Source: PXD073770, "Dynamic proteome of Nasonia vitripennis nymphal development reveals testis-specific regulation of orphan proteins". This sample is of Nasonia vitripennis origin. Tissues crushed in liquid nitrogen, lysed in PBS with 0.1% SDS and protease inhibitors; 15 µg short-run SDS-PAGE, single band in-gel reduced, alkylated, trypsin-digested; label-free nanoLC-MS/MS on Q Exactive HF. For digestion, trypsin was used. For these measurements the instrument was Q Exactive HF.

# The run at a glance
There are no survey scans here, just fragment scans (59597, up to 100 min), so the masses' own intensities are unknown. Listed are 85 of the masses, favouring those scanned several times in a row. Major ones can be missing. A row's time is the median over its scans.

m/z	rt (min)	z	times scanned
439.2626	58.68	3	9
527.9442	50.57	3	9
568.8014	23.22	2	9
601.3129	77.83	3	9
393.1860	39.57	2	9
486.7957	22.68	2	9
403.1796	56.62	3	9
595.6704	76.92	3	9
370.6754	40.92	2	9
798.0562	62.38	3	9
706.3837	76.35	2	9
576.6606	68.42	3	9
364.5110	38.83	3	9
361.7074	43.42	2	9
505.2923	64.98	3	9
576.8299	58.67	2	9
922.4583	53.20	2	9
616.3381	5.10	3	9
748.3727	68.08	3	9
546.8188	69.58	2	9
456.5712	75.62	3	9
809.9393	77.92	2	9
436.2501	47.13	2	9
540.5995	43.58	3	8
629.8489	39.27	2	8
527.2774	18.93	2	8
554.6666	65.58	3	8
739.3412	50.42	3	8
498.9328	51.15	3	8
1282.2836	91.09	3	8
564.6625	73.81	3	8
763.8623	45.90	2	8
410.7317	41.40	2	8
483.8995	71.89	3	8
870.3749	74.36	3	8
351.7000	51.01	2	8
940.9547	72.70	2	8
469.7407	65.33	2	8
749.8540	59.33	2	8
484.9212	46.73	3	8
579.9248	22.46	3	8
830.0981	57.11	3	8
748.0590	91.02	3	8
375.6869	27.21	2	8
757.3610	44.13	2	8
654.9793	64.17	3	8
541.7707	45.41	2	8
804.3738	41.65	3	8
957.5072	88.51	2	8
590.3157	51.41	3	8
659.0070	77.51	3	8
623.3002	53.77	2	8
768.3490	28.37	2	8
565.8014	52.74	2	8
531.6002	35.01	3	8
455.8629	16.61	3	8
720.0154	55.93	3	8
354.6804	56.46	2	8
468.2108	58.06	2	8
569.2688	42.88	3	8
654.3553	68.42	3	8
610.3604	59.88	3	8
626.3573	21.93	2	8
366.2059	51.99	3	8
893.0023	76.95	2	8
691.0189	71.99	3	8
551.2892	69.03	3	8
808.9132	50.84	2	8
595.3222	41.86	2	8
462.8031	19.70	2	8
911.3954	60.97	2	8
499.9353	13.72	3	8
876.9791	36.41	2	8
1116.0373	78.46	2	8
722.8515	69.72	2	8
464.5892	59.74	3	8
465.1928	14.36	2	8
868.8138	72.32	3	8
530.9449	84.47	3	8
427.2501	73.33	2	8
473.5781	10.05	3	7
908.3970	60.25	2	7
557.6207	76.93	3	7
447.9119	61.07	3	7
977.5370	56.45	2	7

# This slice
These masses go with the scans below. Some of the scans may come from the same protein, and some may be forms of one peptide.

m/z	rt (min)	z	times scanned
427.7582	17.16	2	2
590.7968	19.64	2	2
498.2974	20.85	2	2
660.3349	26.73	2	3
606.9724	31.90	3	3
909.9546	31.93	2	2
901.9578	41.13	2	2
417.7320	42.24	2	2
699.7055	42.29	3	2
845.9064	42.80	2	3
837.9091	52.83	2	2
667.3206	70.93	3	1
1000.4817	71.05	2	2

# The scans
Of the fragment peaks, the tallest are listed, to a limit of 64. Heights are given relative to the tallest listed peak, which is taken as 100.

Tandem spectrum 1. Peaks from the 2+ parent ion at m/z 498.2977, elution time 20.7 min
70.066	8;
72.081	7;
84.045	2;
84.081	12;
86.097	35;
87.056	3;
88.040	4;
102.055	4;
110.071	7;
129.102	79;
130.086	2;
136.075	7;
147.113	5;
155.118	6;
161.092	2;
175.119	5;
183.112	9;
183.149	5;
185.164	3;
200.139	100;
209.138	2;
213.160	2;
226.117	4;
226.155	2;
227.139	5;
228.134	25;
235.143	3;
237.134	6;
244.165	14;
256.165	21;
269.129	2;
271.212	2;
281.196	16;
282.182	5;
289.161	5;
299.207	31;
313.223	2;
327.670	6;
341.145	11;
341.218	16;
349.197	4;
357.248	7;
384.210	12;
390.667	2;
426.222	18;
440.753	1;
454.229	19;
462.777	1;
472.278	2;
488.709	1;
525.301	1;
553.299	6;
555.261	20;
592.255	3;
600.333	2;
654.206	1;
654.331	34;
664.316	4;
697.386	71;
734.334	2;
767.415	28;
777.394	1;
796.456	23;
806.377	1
Ion assignments:
* 147.113 = y1 +K
* 244.165 = y2 +P
* 357.248 = y3 +L
* 472.278 = y4 +D
* 600.333 = y5 +Q
* 697.386 = y6 +P
* 349.197 = y6^2
* 796.456 = y7 +V
* 462.777 = y8^2 +K
* 200.139 = b2 +AK
* 299.207 = b3 +V
* 129.102 = y1-H2O
* 130.086 = y1-NH3
* 226.155 = y2-H2O
* 227.139 = y2-NH3
* 183.112 = b2-NH3
* 281.196 = b3-H2O
* 282.182 = b3-NH3
* 271.212 = a3
* 226.117 = PQ internal
* 341.145 = PQD internal
* 454.229 = PQDL internal
* 70.066 = imm(P)
* 72.081 = imm(V)
* 84.045 = imm(Q-NH3)
* 84.081 = imm(K-NH3)
* 86.097 = imm(L/I)
* 88.040 = imm(D)
Best match: AKVPQDLPK
Est. probability: 0.99
Could also be: none
Another precursor seems to contribute: NLLVEHGGR/2 at m/z 497.78, with y1 175.119, b2 228.134, y3 289.161, b3 341.218, y4 426.222, y5 555.261, y6 654.331, y7 767.415

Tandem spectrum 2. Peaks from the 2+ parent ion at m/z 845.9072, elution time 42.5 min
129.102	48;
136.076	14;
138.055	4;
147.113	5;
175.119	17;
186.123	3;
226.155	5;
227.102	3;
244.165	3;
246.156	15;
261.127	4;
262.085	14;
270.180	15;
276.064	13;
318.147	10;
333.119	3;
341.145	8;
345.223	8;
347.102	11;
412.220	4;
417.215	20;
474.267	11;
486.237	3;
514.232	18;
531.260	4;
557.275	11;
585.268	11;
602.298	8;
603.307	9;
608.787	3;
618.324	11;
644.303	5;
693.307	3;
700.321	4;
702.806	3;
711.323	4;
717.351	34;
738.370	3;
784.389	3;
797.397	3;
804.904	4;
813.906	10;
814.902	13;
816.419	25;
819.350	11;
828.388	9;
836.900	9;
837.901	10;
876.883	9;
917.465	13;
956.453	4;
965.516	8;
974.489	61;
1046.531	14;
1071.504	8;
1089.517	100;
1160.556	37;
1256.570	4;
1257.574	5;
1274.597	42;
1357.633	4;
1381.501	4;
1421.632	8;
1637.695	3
Ion assignments:
* 175.119 = y1 +R
* 246.156 = y2 +A
* 345.223 = y3 +V
* 474.267 = y4 +E
* 603.307 = y5 +E
* 717.351 = y6 +N
* 816.419 = y7 +V
* 917.465 = y8 +T
* 974.489 = y9 +G
* 1089.517 = y10 +D
* 1160.556 = y11 +A
* 1274.597 = y12 +N
* 1421.632 = y13 +M[Oxidation]
* 711.323 = y13^2
* 270.180 = b3 +VGI
* 417.215 = b4 +M[Oxidation]
* 531.260 = b5 +N
* 602.298 = b6 +A
* 700.321 = y6-NH3
* 1071.504 = y10-H2O
* 1257.574 = y12-NH3
* 1357.633 = y13-CH4SO
* 702.806 = y13-NH3^2
* 514.232 = b5-NH3
* 585.268 = b6-NH3
* 956.453 = b10-H2O
* 129.102 = a2
* 813.906 = precursor-CH4SO^2
* 836.900 = precursor-H2O^2
* 261.127 = IM[Oxidation] internal
* 262.085 = M[Oxidation]N internal
* 318.147 = GIM[Oxidation] internal
Best match: VGIM[Oxidation]NADGTVNEEVAR
Est. probability: 0.99
Could also be: none

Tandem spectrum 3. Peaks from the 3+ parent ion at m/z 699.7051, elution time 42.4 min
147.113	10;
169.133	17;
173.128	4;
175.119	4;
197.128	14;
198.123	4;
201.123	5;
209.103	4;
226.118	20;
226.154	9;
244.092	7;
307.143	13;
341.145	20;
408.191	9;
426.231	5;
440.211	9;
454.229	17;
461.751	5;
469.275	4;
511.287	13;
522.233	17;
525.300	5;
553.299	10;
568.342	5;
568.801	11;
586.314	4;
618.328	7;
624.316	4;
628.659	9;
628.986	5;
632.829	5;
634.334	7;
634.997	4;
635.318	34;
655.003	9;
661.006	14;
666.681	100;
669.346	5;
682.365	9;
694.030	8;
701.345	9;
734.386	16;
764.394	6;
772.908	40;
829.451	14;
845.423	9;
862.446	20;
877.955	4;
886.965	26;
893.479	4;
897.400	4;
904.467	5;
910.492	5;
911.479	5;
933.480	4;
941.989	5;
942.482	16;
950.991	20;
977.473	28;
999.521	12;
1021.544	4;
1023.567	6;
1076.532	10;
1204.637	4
Ion assignments:
* 147.113 = y1 +K
* 307.143 = y2 +C[Carbamidomethyl]
* 408.191 = y3 +T
* 522.233 = y4 +N
* 635.318 = y5 +I
* 734.386 = y6 +V
* 862.446 = y7 +Q
* 977.473 = y8 +D
* 1076.532 = y9 +V
* 1204.637 = y10 +K
* 772.908 = y13^2 +PKD
* 829.451 = y14^2 +L
* 886.965 = y15^2 +D
* 950.991 = y16^2 +Q
* 634.334 = y16^3
* 999.521 = y17^2 +P
* 666.681 = y17^3
* 197.128 = b2 +VP
* 440.211 = b4 +QD
* 553.299 = b5 +L
* 893.479 = b8 +PKD
* 511.287 = b9^2 +K
* 618.328 = b11^2 +VD
* 682.365 = b12^2 +Q
* 845.423 = y7-NH3
* 764.394 = y13-NH3^2
* 877.955 = y15-H2O^2
* 941.989 = y16-H2O^2
* 942.482 = y16-NH3^2
* 169.133 = a2
* 525.300 = a5
* 694.030 = precursor-NH3^3
* 198.123 = PQ-CO internal
* 226.118 = PQ internal
* 226.154 = PK internal
* 244.092 = QD internal
* 341.145 = PQD internal
* 454.229 = PQDL internal
* 469.275 = PKDK internal
* 568.342 = PKDKV internal
Best match: VPQDLPKDKVDQVINTC[Carbamidomethyl]K
Est. probability: 0.99
Could also be: none

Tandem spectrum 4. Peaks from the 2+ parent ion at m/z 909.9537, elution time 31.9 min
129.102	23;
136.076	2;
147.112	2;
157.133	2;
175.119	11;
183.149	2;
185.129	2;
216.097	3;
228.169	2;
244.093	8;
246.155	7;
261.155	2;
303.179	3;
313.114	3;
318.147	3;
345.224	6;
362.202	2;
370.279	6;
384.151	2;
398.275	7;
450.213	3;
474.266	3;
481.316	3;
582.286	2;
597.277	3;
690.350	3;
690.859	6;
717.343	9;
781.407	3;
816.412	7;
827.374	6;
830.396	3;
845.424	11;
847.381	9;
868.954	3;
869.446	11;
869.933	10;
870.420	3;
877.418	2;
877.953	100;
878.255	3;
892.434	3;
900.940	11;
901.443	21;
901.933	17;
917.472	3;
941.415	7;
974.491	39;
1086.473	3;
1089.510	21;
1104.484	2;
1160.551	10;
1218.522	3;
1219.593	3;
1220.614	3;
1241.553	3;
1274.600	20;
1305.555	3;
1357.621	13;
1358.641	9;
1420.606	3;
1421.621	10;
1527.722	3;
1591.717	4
Relative to scan 2, the neutral mass is about 128.09 Da heavier. The peaks in common include that scan's y6, y7, y8, y9, y10, y11, y12 and y13. Shifted by that mass: scan 2's b3 to 398.275 (b4 here).
Ion assignments:
* 175.119 = y1 +R
* 246.155 = y2 +A
* 345.224 = y3 +V
* 474.266 = y4 +E
* 717.343 = y6 +NE
* 816.412 = y7 +V
* 917.472 = y8 +T
* 974.491 = y9 +G
* 1089.510 = y10 +D
* 1160.551 = y11 +A
* 1274.600 = y12 +N
* 1421.621 = y13 +M[Oxidation]
* 1591.717 = y15 +GI
* 228.169 = b2 +KV
* 398.275 = b4 +GI
* 845.424 = b8
* 481.316 = b5-CH4SO
* 370.279 = a4
* 877.953 = precursor-CH4SO^2
* 900.940 = precursor-H2O^2
* 901.443 = precursor-NH3^2
* 244.093 = ADG internal
* 318.147 = GIM[Oxidation] internal
Best match: KVGIM[Oxidation]NADGTVNEEVAR
Est. probability: 0.99
Could also be: none

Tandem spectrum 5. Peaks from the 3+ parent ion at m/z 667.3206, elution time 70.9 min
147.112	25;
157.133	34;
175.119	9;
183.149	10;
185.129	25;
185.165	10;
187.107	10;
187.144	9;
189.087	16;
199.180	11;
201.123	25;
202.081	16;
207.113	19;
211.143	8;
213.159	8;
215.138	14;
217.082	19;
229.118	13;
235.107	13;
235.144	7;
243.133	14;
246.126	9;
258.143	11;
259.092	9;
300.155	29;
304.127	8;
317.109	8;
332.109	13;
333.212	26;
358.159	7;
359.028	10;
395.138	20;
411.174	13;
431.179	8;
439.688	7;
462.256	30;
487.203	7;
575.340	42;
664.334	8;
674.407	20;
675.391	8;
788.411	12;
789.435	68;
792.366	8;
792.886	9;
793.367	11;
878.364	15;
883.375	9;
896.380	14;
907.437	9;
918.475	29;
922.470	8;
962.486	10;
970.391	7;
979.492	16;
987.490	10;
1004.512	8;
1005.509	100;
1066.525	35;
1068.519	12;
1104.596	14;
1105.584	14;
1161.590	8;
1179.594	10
Ion assignments:
* 147.112 = y1 +K
* 333.212 = y3 +SV
* 462.256 = y4 +E
* 575.340 = y5 +I
* 674.407 = y6 +V
* 789.435 = y7 +D
* 918.475 = y8 +E
* 1005.509 = y9 +S
* 1161.590 = y11 +GV
* 235.107 = b2 +YA
* 395.138 = b3 +C[Carbamidomethyl]
* 896.380 = b8
* 987.490 = y9-H2O
* 878.364 = b8-H2O
* 207.113 = a2
* 185.165 = VI-CO internal
* 187.107 = VS internal
* 187.144 = IT-CO internal
* 189.087 = SE-CO internal
* 213.159 = VI internal
* 215.138 = IT internal
* 217.082 = SE internal
* 243.133 = IE internal
* 258.143 = TGV internal
* 332.109 = SED internal
* 431.179 = VSED internal
Best match: YAC[Carbamidomethyl]ITETGVSEDVIESVK
Est. probability: 0.99
Could also be: none
Another precursor seems to contribute: LADLEEFISGPNHADIQK/3 at m/z 666.34, with b2 185.129, b3 300.155, y8 922.470, y9 979.492, y10 1066.525

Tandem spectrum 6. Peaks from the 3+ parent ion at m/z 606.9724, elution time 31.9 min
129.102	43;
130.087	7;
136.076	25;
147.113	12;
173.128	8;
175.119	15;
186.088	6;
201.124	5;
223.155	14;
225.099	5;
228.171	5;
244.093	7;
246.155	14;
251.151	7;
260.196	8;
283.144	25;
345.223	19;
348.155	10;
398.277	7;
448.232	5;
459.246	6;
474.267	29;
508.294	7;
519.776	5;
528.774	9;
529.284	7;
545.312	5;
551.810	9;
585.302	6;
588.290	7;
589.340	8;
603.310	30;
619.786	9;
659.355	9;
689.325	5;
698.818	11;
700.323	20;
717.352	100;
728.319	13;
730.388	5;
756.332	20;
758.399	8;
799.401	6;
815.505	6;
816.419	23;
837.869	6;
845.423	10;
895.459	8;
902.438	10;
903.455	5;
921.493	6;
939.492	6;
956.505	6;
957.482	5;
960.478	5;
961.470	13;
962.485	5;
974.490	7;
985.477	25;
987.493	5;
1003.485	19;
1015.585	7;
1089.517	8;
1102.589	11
Same neutral mass as scan 4, in a different charge state and at about the same time. Shared peaks include scan 4's y1, y2, y3, y4, y6, y7, y9 and y10.
Ion assignments:
* 175.119 = y1 +R
* 246.155 = y2 +A
* 345.223 = y3 +V
* 474.267 = y4 +E
* 603.310 = y5 +E
* 717.352 = y6 +N
* 816.419 = y7 +V
* 974.490 = y9 +GT
* 1089.517 = y10 +D
* 228.171 = b2 +KV
* 398.277 = b4 +GI
* 545.312 = b5 +M[Oxidation]
* 659.355 = b6 +N
* 730.388 = b7 +A
* 845.423 = b8 +D
* 902.438 = b9 +G
* 1003.485 = b10 +T
* 585.302 = y5-H2O
* 700.323 = y6-NH3
* 799.401 = y7-NH3
* 939.492 = b10-CH4SO
* 985.477 = b10-H2O
* 173.128 = TV-CO internal
* 186.088 = NA internal
* 201.124 = TV internal
* 244.093 = NE internal
Best match: KVGIM[Oxidation]NADGTVNEEVAR
Est. probability: 0.99
Could also be: none

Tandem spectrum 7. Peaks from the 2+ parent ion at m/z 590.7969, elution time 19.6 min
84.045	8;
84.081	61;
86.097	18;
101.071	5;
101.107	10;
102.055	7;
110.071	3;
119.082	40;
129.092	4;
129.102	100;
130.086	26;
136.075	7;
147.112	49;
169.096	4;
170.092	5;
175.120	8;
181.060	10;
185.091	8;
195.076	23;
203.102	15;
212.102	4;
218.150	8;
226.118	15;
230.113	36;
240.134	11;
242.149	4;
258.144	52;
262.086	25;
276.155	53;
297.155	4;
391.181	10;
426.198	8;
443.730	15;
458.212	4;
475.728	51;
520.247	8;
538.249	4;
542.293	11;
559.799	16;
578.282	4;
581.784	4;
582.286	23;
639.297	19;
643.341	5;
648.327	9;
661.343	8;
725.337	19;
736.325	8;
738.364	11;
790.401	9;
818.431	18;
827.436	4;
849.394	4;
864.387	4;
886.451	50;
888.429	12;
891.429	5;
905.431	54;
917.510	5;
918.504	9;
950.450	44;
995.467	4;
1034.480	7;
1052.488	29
Ion assignments:
* 147.112 = y1 +K
* 276.155 = y2 +E
* 391.181 = y3 +D
* 538.249 = y4 +F
* 639.297 = y5 +T
* 738.364 = y6 +V
* 995.467 = y8 +EQ
* 1052.488 = y9 +G
* 542.293 = b5
* 643.341 = b6 +T
* 790.401 = b7 +F
* 905.431 = b8 +D
* 1034.480 = b9 +E
* 129.102 = y1-H2O
* 130.086 = y1-NH3
* 258.144 = y2-H2O
* 849.394 = y7-NH3
* 169.096 = b2-NH3
* 297.155 = b3-H2O
* 426.198 = b4-NH3
* 101.107 = a1
* 581.784 = precursor-H2O^2
* 582.286 = precursor-NH3^2
* 84.045 = imm(E-H2O)
* 84.081 = imm(K-NH3)
* 101.071 = imm(Q)
* 102.055 = imm(E)
Best match: KGEQVTFDEK
Est. probability: 0.99
Could also be: none

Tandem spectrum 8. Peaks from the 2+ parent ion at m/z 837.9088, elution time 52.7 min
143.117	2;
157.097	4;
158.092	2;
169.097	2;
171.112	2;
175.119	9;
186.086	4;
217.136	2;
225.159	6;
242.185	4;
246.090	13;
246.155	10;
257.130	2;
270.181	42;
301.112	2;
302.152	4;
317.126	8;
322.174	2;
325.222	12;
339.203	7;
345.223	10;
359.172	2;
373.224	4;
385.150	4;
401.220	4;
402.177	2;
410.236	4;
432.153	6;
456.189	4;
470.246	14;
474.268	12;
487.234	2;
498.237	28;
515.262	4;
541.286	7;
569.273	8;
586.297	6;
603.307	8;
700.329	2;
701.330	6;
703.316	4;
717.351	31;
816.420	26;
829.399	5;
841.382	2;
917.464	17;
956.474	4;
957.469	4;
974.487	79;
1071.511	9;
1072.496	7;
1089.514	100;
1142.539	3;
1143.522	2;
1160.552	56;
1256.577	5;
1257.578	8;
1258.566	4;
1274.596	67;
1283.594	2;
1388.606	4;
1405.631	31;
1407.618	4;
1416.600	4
Relative to scan 2, this peptide measures about 16.00 Da lighter. The peaks in common include that scan's y5, y6, y7, y8, y9, y10, y11 and y12. Shifted by that mass, divided by the ion's charge: that scan's b4 to 401.220, b5 to 515.262, b6 to 586.297, y13 to 1405.631, y13^2 to 703.316.
Ion assignments:
* 175.119 = y1 +R
* 246.155 = y2 +A
* 345.223 = y3 +V
* 474.268 = y4 +E
* 603.307 = y5 +E
* 717.351 = y6 +N
* 816.420 = y7 +V
* 917.464 = y8 +T
* 974.487 = y9 +G
* 1089.514 = y10 +D
* 1160.552 = y11 +A
* 1274.596 = y12 +N
* 1405.631 = y13 +M
* 703.316 = y13^2
* 157.097 = b2 +VG
* 270.181 = b3 +I
* 401.220 = b4 +M
* 515.262 = b5 +N
* 586.297 = b6 +A
* 701.330 = b7 +D
* 1072.496 = b11
* 158.092 = y1-NH3
* 700.329 = y6-NH3
* 956.474 = y9-H2O
* 957.469 = y9-NH3
* 1071.511 = y10-H2O
* 1142.539 = y11-H2O
* 1143.522 = y11-NH3
* 1256.577 = y12-H2O
* 1257.578 = y12-NH3
* 1388.606 = y13-NH3
* 498.237 = b5-NH3
* 569.273 = b6-NH3
* 841.382 = b9-H2O
* 242.185 = a3
* 373.224 = a4
* 829.399 = precursor-NH3^2
* 143.117 = GI-CO internal
* 171.112 = GI internal
* 186.086 = NA internal
* 246.090 = MN internal
* 301.112 = NAD internal
* 302.152 = GIM internal
* 317.126 = MNA internal
* 359.172 = IMN internal
* 432.153 = MNAD internal
Best match: VGIMNADGTVNEEVAR
Est. probability: 0.99
Could also be: none

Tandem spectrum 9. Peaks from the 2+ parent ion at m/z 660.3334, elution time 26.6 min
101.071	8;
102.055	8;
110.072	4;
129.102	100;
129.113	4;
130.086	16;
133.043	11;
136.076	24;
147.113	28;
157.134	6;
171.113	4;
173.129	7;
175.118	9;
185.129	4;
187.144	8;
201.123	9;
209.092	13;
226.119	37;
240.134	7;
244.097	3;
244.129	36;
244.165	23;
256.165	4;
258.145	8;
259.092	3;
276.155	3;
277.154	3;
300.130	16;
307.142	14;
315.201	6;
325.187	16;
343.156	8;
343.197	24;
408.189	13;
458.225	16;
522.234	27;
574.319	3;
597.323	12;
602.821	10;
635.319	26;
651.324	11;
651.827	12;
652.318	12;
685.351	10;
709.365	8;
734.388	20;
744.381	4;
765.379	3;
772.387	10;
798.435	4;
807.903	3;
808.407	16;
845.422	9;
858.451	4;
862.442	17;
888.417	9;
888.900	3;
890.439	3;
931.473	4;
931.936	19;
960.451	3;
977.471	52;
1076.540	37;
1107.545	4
Against scan 3, this peptide measures about 777.44 Da lighter. The peaks in common include scan 3's y2, y3, y4, y5, y6, y7, y8 and y9.
Ion assignments:
* 147.113 = y1 +K
* 307.142 = y2 +C[Carbamidomethyl]
* 408.189 = y3 +T
* 522.234 = y4 +N
* 635.319 = y5 +I
* 734.388 = y6 +V
* 862.442 = y7 +Q
* 977.471 = y8 +D
* 1076.540 = y9 +V
* 602.821 = y10^2 +K
* 244.129 = b2 +DK
* 343.197 = b3 +V
* 458.225 = b4 +D
* 685.351 = b6 +QV
* 798.435 = b7 +I
* 129.102 = y1-H2O
* 130.086 = y1-NH3
* 845.422 = y7-NH3
* 960.451 = y8-NH3
* 226.119 = b2-H2O
* 325.187 = b3-H2O
* 315.201 = a3
* 651.324 = precursor-H2O^2
* 651.827 = precursor-NH3^2
* 101.071 = imm(Q)
* 133.043 = imm(C(cam))
Best match: DKVDQVINTC[Carbamidomethyl]K
Est. probability: 0.99
Could also be: none

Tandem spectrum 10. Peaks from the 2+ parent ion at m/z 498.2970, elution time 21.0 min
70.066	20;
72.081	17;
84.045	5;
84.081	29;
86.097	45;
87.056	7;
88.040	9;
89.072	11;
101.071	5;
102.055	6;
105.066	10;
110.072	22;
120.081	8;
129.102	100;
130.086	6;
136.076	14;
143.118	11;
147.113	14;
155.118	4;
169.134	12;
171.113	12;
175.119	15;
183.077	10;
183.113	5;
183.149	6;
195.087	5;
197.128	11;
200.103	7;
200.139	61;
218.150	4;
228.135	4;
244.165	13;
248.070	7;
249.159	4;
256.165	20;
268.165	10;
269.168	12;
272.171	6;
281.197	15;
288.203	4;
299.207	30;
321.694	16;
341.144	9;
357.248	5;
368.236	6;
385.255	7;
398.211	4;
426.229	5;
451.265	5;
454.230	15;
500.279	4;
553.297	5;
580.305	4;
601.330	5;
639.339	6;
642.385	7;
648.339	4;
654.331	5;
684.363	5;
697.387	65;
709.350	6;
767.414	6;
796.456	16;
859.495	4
Same precursor as scan 1 and at about the same time. The peaks in common include that scan's b2, b3, y1, y2, y3, y6 and y7.
Ion assignments:
* 147.113 = y1 +K
* 244.165 = y2 +P
* 357.248 = y3 +L
* 697.387 = y6 +PQD
* 796.456 = y7 +V
* 200.139 = b2 +AK
* 299.207 = b3 +V
* 639.339 = b6 +PQD
* 129.102 = y1-H2O
* 130.086 = y1-NH3
* 183.113 = b2-NH3
* 281.197 = b3-H2O
* 341.144 = PQD internal
* 454.230 = PQDL internal
* 70.066 = imm(P)
* 72.081 = imm(V)
* 84.045 = imm(Q-NH3)
* 84.081 = imm(K-NH3)
* 86.097 = imm(L/I)
* 88.040 = imm(D)
* 101.071 = imm(Q)
Best match: AKVPQDLPK
Est. probability: 0.99
Could also be: none

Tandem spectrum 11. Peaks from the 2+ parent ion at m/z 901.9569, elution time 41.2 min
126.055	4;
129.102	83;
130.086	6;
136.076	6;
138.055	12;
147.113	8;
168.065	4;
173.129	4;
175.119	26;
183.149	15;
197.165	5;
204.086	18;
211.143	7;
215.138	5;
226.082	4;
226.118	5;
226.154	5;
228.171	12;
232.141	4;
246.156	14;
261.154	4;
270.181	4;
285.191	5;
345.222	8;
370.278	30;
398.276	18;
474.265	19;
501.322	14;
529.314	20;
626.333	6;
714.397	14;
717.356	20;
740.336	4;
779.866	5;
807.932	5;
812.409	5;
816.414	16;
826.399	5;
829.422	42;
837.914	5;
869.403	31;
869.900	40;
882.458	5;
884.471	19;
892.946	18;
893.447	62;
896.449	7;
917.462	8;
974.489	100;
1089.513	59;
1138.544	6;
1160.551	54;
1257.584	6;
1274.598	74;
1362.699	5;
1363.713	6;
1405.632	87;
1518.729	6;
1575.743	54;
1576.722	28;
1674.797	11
Compared with scan 4, the neutral mass is about 15.99 Da lighter. The peaks in common include scan 4's y4, y6, y7, y8, y9, y10, y11 and y12. Moved by the same mass: scan 4's b8 to 829.422, y13 to 1405.632, y15 to 1575.743.
Ion assignments:
* 175.119 = y1 +R
* 246.156 = y2 +A
* 345.222 = y3 +V
* 474.265 = y4 +E
* 717.356 = y6 +NE
* 816.414 = y7 +V
* 917.462 = y8 +T
* 974.489 = y9 +G
* 1089.513 = y10 +D
* 1160.551 = y11 +A
* 1274.598 = y12 +N
* 1405.632 = y13 +M
* 1518.729 = y14 +I
* 1575.743 = y15 +G
* 1674.797 = y16 +V
* 837.914 = y16^2
* 228.171 = b2 +KV
* 285.191 = b3 +G
* 398.276 = b4 +I
* 529.314 = b5 +M
* 714.397 = b7 +NA
* 829.422 = b8 +D
* 1257.584 = y12-NH3
* 779.866 = y15-NH3^2
* 211.143 = b2-NH3
* 626.333 = b6-NH3
* 370.278 = a4
* 501.322 = a5
* 892.946 = precursor-H2O^2
* 893.447 = precursor-NH3^2
* 270.181 = VGI internal
Best match: KVGIMNADGTVNEEVAR
Est. probability: 0.99
Could also be: none

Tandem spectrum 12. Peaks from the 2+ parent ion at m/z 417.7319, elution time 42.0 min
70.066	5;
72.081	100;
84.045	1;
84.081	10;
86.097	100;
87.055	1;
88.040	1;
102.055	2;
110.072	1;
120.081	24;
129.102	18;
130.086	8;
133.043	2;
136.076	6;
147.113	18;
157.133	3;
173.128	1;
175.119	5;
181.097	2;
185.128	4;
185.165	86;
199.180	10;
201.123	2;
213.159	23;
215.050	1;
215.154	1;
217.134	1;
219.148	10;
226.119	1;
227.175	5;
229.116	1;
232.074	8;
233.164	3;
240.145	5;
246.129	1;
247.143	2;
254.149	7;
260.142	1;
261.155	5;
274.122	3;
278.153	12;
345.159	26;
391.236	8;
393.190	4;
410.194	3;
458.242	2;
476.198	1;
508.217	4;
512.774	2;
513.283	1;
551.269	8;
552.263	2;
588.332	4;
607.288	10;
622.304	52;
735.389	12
Ion assignments:
* 147.113 = y1 +K
* 278.153 = y2 +M
* 391.236 = y3 +L
* 551.269 = y4 +C[Carbamidomethyl]
* 622.304 = y5 +A
* 735.389 = y6 +L
* 213.159 = b2 +VL
* 129.102 = y1-H2O
* 130.086 = y1-NH3
* 260.142 = y2-H2O
* 185.165 = a2
* 157.133 = LA-CO internal
* 185.128 = LA internal
* 232.074 = AC[Carbamidomethyl] internal
* 274.122 = C[Carbamidomethyl]L internal
* 345.159 = LAC[Carbamidomethyl] internal
* 458.242 = LAC[Carbamidomethyl]L internal
* 476.198 = AC[Carbamidomethyl]LM internal
* 72.081 = imm(V)
* 84.081 = imm(K-NH3)
* 86.097 = imm(L/I)
* 133.043 = imm(C(cam))
Best match: VLAC[Carbamidomethyl]LMK
Est. probability: 0.99
Could also be: none

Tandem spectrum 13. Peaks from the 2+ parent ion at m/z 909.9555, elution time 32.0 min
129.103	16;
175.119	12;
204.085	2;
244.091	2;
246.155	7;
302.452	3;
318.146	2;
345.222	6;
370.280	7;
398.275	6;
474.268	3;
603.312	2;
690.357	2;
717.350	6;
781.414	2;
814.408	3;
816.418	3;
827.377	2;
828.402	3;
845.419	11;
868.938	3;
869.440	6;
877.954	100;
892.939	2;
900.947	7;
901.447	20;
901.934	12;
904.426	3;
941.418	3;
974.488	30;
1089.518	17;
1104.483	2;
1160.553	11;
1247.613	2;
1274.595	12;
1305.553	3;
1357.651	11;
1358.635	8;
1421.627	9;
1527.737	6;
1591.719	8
Same neutral mass as scan 6, in a different charge state and at about the same time. Shared peaks include that scan's y2, y3, y4, y5, y6, y7, y9 and y10.
Ion assignments:
* 175.119 = y1 +R
* 246.155 = y2 +A
* 345.222 = y3 +V
* 474.268 = y4 +E
* 603.312 = y5 +E
* 717.350 = y6 +N
* 816.418 = y7 +V
* 974.488 = y9 +GT
* 1089.518 = y10 +D
* 1160.553 = y11 +A
* 1274.595 = y12 +N
* 1421.627 = y13 +M[Oxidation]
* 1591.719 = y15 +GI
* 398.275 = b4
* 845.419 = b8
* 1527.737 = y15-CH4SO
* 781.414 = b8-CH4SO
* 370.280 = a4
* 877.954 = precursor-CH4SO^2
* 900.947 = precursor-H2O^2
* 901.447 = precursor-NH3^2
* 244.091 = NE internal
* 318.146 = GIM[Oxidation] internal
Best match: KVGIM[Oxidation]NADGTVNEEVAR
Est. probability: 0.99
Could also be: none

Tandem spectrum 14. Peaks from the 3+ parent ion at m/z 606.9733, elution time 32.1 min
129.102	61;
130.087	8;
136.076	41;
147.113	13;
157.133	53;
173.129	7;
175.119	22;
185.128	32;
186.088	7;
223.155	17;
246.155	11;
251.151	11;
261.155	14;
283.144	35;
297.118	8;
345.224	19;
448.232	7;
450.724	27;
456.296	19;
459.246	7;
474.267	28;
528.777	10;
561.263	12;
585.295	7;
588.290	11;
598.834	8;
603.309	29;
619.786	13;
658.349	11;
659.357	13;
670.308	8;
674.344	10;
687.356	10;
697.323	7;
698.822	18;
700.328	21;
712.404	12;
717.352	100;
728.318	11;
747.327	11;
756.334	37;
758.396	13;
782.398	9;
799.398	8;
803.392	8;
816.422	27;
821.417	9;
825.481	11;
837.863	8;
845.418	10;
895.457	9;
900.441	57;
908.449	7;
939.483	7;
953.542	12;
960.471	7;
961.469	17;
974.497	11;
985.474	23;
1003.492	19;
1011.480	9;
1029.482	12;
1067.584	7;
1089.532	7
The same neutral mass as scan 13, in a different charge state and at about the same time. Recurring here: that scan's y2, y3, y4, y5, y6, y7, y9 and y10.
Ion assignments:
* 175.119 = y1 +R
* 246.155 = y2 +A
* 345.224 = y3 +V
* 474.267 = y4 +E
* 603.309 = y5 +E
* 717.352 = y6 +N
* 816.422 = y7 +V
* 459.246 = y8^2 +T
* 974.497 = y9 +G
* 1089.532 = y10 +D
* 659.357 = b6
* 845.418 = b8 +AD
* 1003.492 = b10 +GT
* 585.295 = y5-H2O
* 700.328 = y6-NH3
* 799.398 = y7-NH3
* 900.441 = y8-NH3
* 450.724 = y8-NH3^2
* 939.483 = b10-CH4SO
* 985.474 = b10-H2O
* 186.088 = NA internal
Best match: KVGIM[Oxidation]NADGTVNEEVAR
Est. probability: 0.99
Could also be: none

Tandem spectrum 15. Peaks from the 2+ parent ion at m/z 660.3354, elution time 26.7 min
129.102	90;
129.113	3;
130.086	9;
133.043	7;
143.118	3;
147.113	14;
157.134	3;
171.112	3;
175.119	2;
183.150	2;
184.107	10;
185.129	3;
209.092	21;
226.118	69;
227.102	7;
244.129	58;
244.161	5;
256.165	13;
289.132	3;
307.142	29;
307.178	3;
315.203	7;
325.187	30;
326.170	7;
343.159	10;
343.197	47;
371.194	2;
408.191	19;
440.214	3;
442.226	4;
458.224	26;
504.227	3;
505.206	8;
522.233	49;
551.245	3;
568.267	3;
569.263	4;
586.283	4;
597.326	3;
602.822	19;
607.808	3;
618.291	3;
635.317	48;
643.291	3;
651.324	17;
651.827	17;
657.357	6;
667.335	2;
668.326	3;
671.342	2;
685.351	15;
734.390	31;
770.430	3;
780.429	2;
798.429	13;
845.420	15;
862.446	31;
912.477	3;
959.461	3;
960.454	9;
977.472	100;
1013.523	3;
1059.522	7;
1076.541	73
Same precursor as scan 9 and at about the same time. Recurring here: that scan's y3, y4, y5, y6, y7, y8, y9 and y10^2.
Ion assignments:
* 147.113 = y1 +K
* 307.142 = y2 +C[Carbamidomethyl]
* 408.191 = y3 +T
* 522.233 = y4 +N
* 635.317 = y5 +I
* 734.390 = y6 +V
* 862.446 = y7 +Q
* 977.472 = y8 +D
* 1076.541 = y9 +V
* 602.822 = y10^2 +K
* 244.129 = b2 +DK
* 343.197 = b3 +V
* 458.224 = b4 +D
* 586.283 = b5 +Q
* 685.351 = b6 +V
* 798.429 = b7 +I
* 912.477 = b8 +N
* 1013.523 = b9 +T
* 129.102 = y1-H2O
* 130.086 = y1-NH3
* 289.132 = y2-H2O
* 504.227 = y4-H2O
* 505.206 = y4-NH3
* 618.291 = y5-NH3
* 845.420 = y7-NH3
* 959.461 = y8-H2O
* 960.454 = y8-NH3
* 1059.522 = y9-NH3
* 226.118 = b2-H2O
* 227.102 = b2-NH3
* 325.187 = b3-H2O
* 326.170 = b3-NH3
* 440.214 = b4-H2O
* 568.267 = b5-H2O
* 667.335 = b6-H2O
* 668.326 = b6-NH3
* 780.429 = b7-H2O
* 315.203 = a3
* 657.357 = a6
* 651.324 = precursor-H2O^2
* 651.827 = precursor-NH3^2
* 343.159 = VDQ internal
* 442.226 = VDQV internal
* 133.043 = imm(C(cam))
Best match: DKVDQVINTC[Carbamidomethyl]K
Est. probability: 0.99
Could also be: none

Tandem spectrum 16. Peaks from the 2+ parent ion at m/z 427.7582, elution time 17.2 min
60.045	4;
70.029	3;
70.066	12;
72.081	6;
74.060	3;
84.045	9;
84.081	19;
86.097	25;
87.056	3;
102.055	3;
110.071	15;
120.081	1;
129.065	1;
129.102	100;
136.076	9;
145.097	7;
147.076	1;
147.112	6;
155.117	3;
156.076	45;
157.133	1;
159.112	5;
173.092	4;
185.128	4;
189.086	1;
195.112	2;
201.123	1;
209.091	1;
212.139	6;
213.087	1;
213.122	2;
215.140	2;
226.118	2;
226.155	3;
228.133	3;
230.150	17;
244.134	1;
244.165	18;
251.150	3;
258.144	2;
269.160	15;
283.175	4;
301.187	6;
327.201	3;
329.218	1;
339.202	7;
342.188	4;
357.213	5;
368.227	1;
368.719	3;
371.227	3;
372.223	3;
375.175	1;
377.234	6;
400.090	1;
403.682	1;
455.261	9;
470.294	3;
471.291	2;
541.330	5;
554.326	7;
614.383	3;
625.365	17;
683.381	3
Ion assignments:
* 156.076 = y1 +H
* 269.160 = y2 +L
* 368.227 = y3 +V
* 455.261 = y4 +S
* 228.133 = y4^2
* 554.326 = y5 +V
* 625.365 = y6 +A
* 377.234 = y7^2 +K
* 230.150 = b2 +TK
* 301.187 = b3 +A
* 251.150 = y2-H2O
* 368.719 = y7-NH3^2
* 212.139 = b2-H2O
* 213.122 = b2-NH3
* 283.175 = b3-H2O
* 74.060 = a1
* 258.144 = AVS internal
* 357.213 = AVSV internal
* 60.045 = imm(S)
* 72.081 = imm(V)
* 84.081 = imm(K-NH3)
* 86.097 = imm(L/I)
* 110.071 = imm(H)
Best match: TKAVSVLH
Est. probability: 0.99
Could also be: none

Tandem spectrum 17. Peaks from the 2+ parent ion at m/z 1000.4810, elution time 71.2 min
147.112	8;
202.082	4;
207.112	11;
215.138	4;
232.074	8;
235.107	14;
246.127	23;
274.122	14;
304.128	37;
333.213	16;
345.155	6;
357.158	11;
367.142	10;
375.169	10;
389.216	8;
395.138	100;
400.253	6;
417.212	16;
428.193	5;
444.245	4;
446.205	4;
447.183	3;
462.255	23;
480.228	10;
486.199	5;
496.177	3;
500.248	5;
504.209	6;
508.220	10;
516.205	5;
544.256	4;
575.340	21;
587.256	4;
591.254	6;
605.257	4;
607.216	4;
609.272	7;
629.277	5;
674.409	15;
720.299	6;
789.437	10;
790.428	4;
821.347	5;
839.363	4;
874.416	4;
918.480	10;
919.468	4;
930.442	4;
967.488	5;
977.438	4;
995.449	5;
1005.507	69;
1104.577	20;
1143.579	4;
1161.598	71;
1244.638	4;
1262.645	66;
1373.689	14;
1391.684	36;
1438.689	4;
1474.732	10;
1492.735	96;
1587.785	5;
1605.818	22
Same neutral mass as scan 5, in a different charge state and at about the same time. Shared peaks include scan 5's y3, y4, y5, y6, y7, y8, y9 and y11.
Ion assignments:
* 147.112 = y1 +K
* 333.213 = y3 +SV
* 462.255 = y4 +E
* 575.340 = y5 +I
* 674.409 = y6 +V
* 789.437 = y7 +D
* 918.480 = y8 +E
* 1005.507 = y9 +S
* 1104.577 = y10 +V
* 1161.598 = y11 +G
* 1262.645 = y12 +T
* 1391.684 = y13 +E
* 1492.735 = y14 +T
* 1605.818 = y15 +I
* 235.107 = b2 +YA
* 395.138 = b3 +C[Carbamidomethyl]
* 508.220 = b4 +I
* 609.272 = b5 +T
* 839.363 = b7 +ET
* 995.449 = b9 +GV
* 444.245 = y4-H2O
* 1143.579 = y11-H2O
* 1244.638 = y12-H2O
* 1373.689 = y13-H2O
* 1474.732 = y14-H2O
* 874.416 = y16-H2O^2
* 591.254 = b5-H2O
* 720.299 = b6-H2O
* 821.347 = b7-H2O
* 977.438 = b9-H2O
* 207.112 = a2
* 367.142 = a3
* 480.228 = a4
* 215.138 = IT internal
* 232.074 = AC[Carbamidomethyl] internal
* 246.127 = C[Carbamidomethyl]I-CO internal
* 274.122 = C[Carbamidomethyl]I internal
* 357.158 = C[Carbamidomethyl]IT-H2O internal
* 375.169 = C[Carbamidomethyl]IT internal
* 446.205 = AC[Carbamidomethyl]IT internal
* 504.209 = C[Carbamidomethyl]ITE internal
Best match: YAC[Carbamidomethyl]ITETGVSEDVIESVK
Est. probability: 0.99
Could also be: none

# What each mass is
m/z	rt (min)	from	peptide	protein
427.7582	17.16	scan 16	TKAVSVLH	OBP18
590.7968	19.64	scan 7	KGEQVTFDEK	OBP18
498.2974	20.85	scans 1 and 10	AKVPQDLPK	OBP18
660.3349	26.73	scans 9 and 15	DKVDQVINTC[Carbamidomethyl]K	OBP18
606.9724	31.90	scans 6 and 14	KVGIM[Oxidation]NADGTVNEEVAR	OBP18
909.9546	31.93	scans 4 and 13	KVGIM[Oxidation]NADGTVNEEVAR	OBP18
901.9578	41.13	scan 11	KVGIMNADGTVNEEVAR	OBP18
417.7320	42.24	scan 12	VLAC[Carbamidomethyl]LMK	OBP18
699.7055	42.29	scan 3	VPQDLPKDKVDQVINTC[Carbamidomethyl]K	OBP18
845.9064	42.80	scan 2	VGIM[Oxidation]NADGTVNEEVAR	OBP18
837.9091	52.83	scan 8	VGIMNADGTVNEEVAR	OBP18
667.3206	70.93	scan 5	YAC[Carbamidomethyl]ITETGVSEDVIESVK	OBP18
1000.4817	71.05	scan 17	YAC[Carbamidomethyl]ITETGVSEDVIESVK	OBP18

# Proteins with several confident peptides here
- Scans 1, 2, 3, 4, 5, 6, 7, 8, 9, 10, 11, 12, 13, 14, 15, 16 and 17: 9 peptides of Putative odorant binding protein 18 (OBP18, G8B1M3). These scans cover residues 32-59, 70-106 and 120-134 of its 134 residues.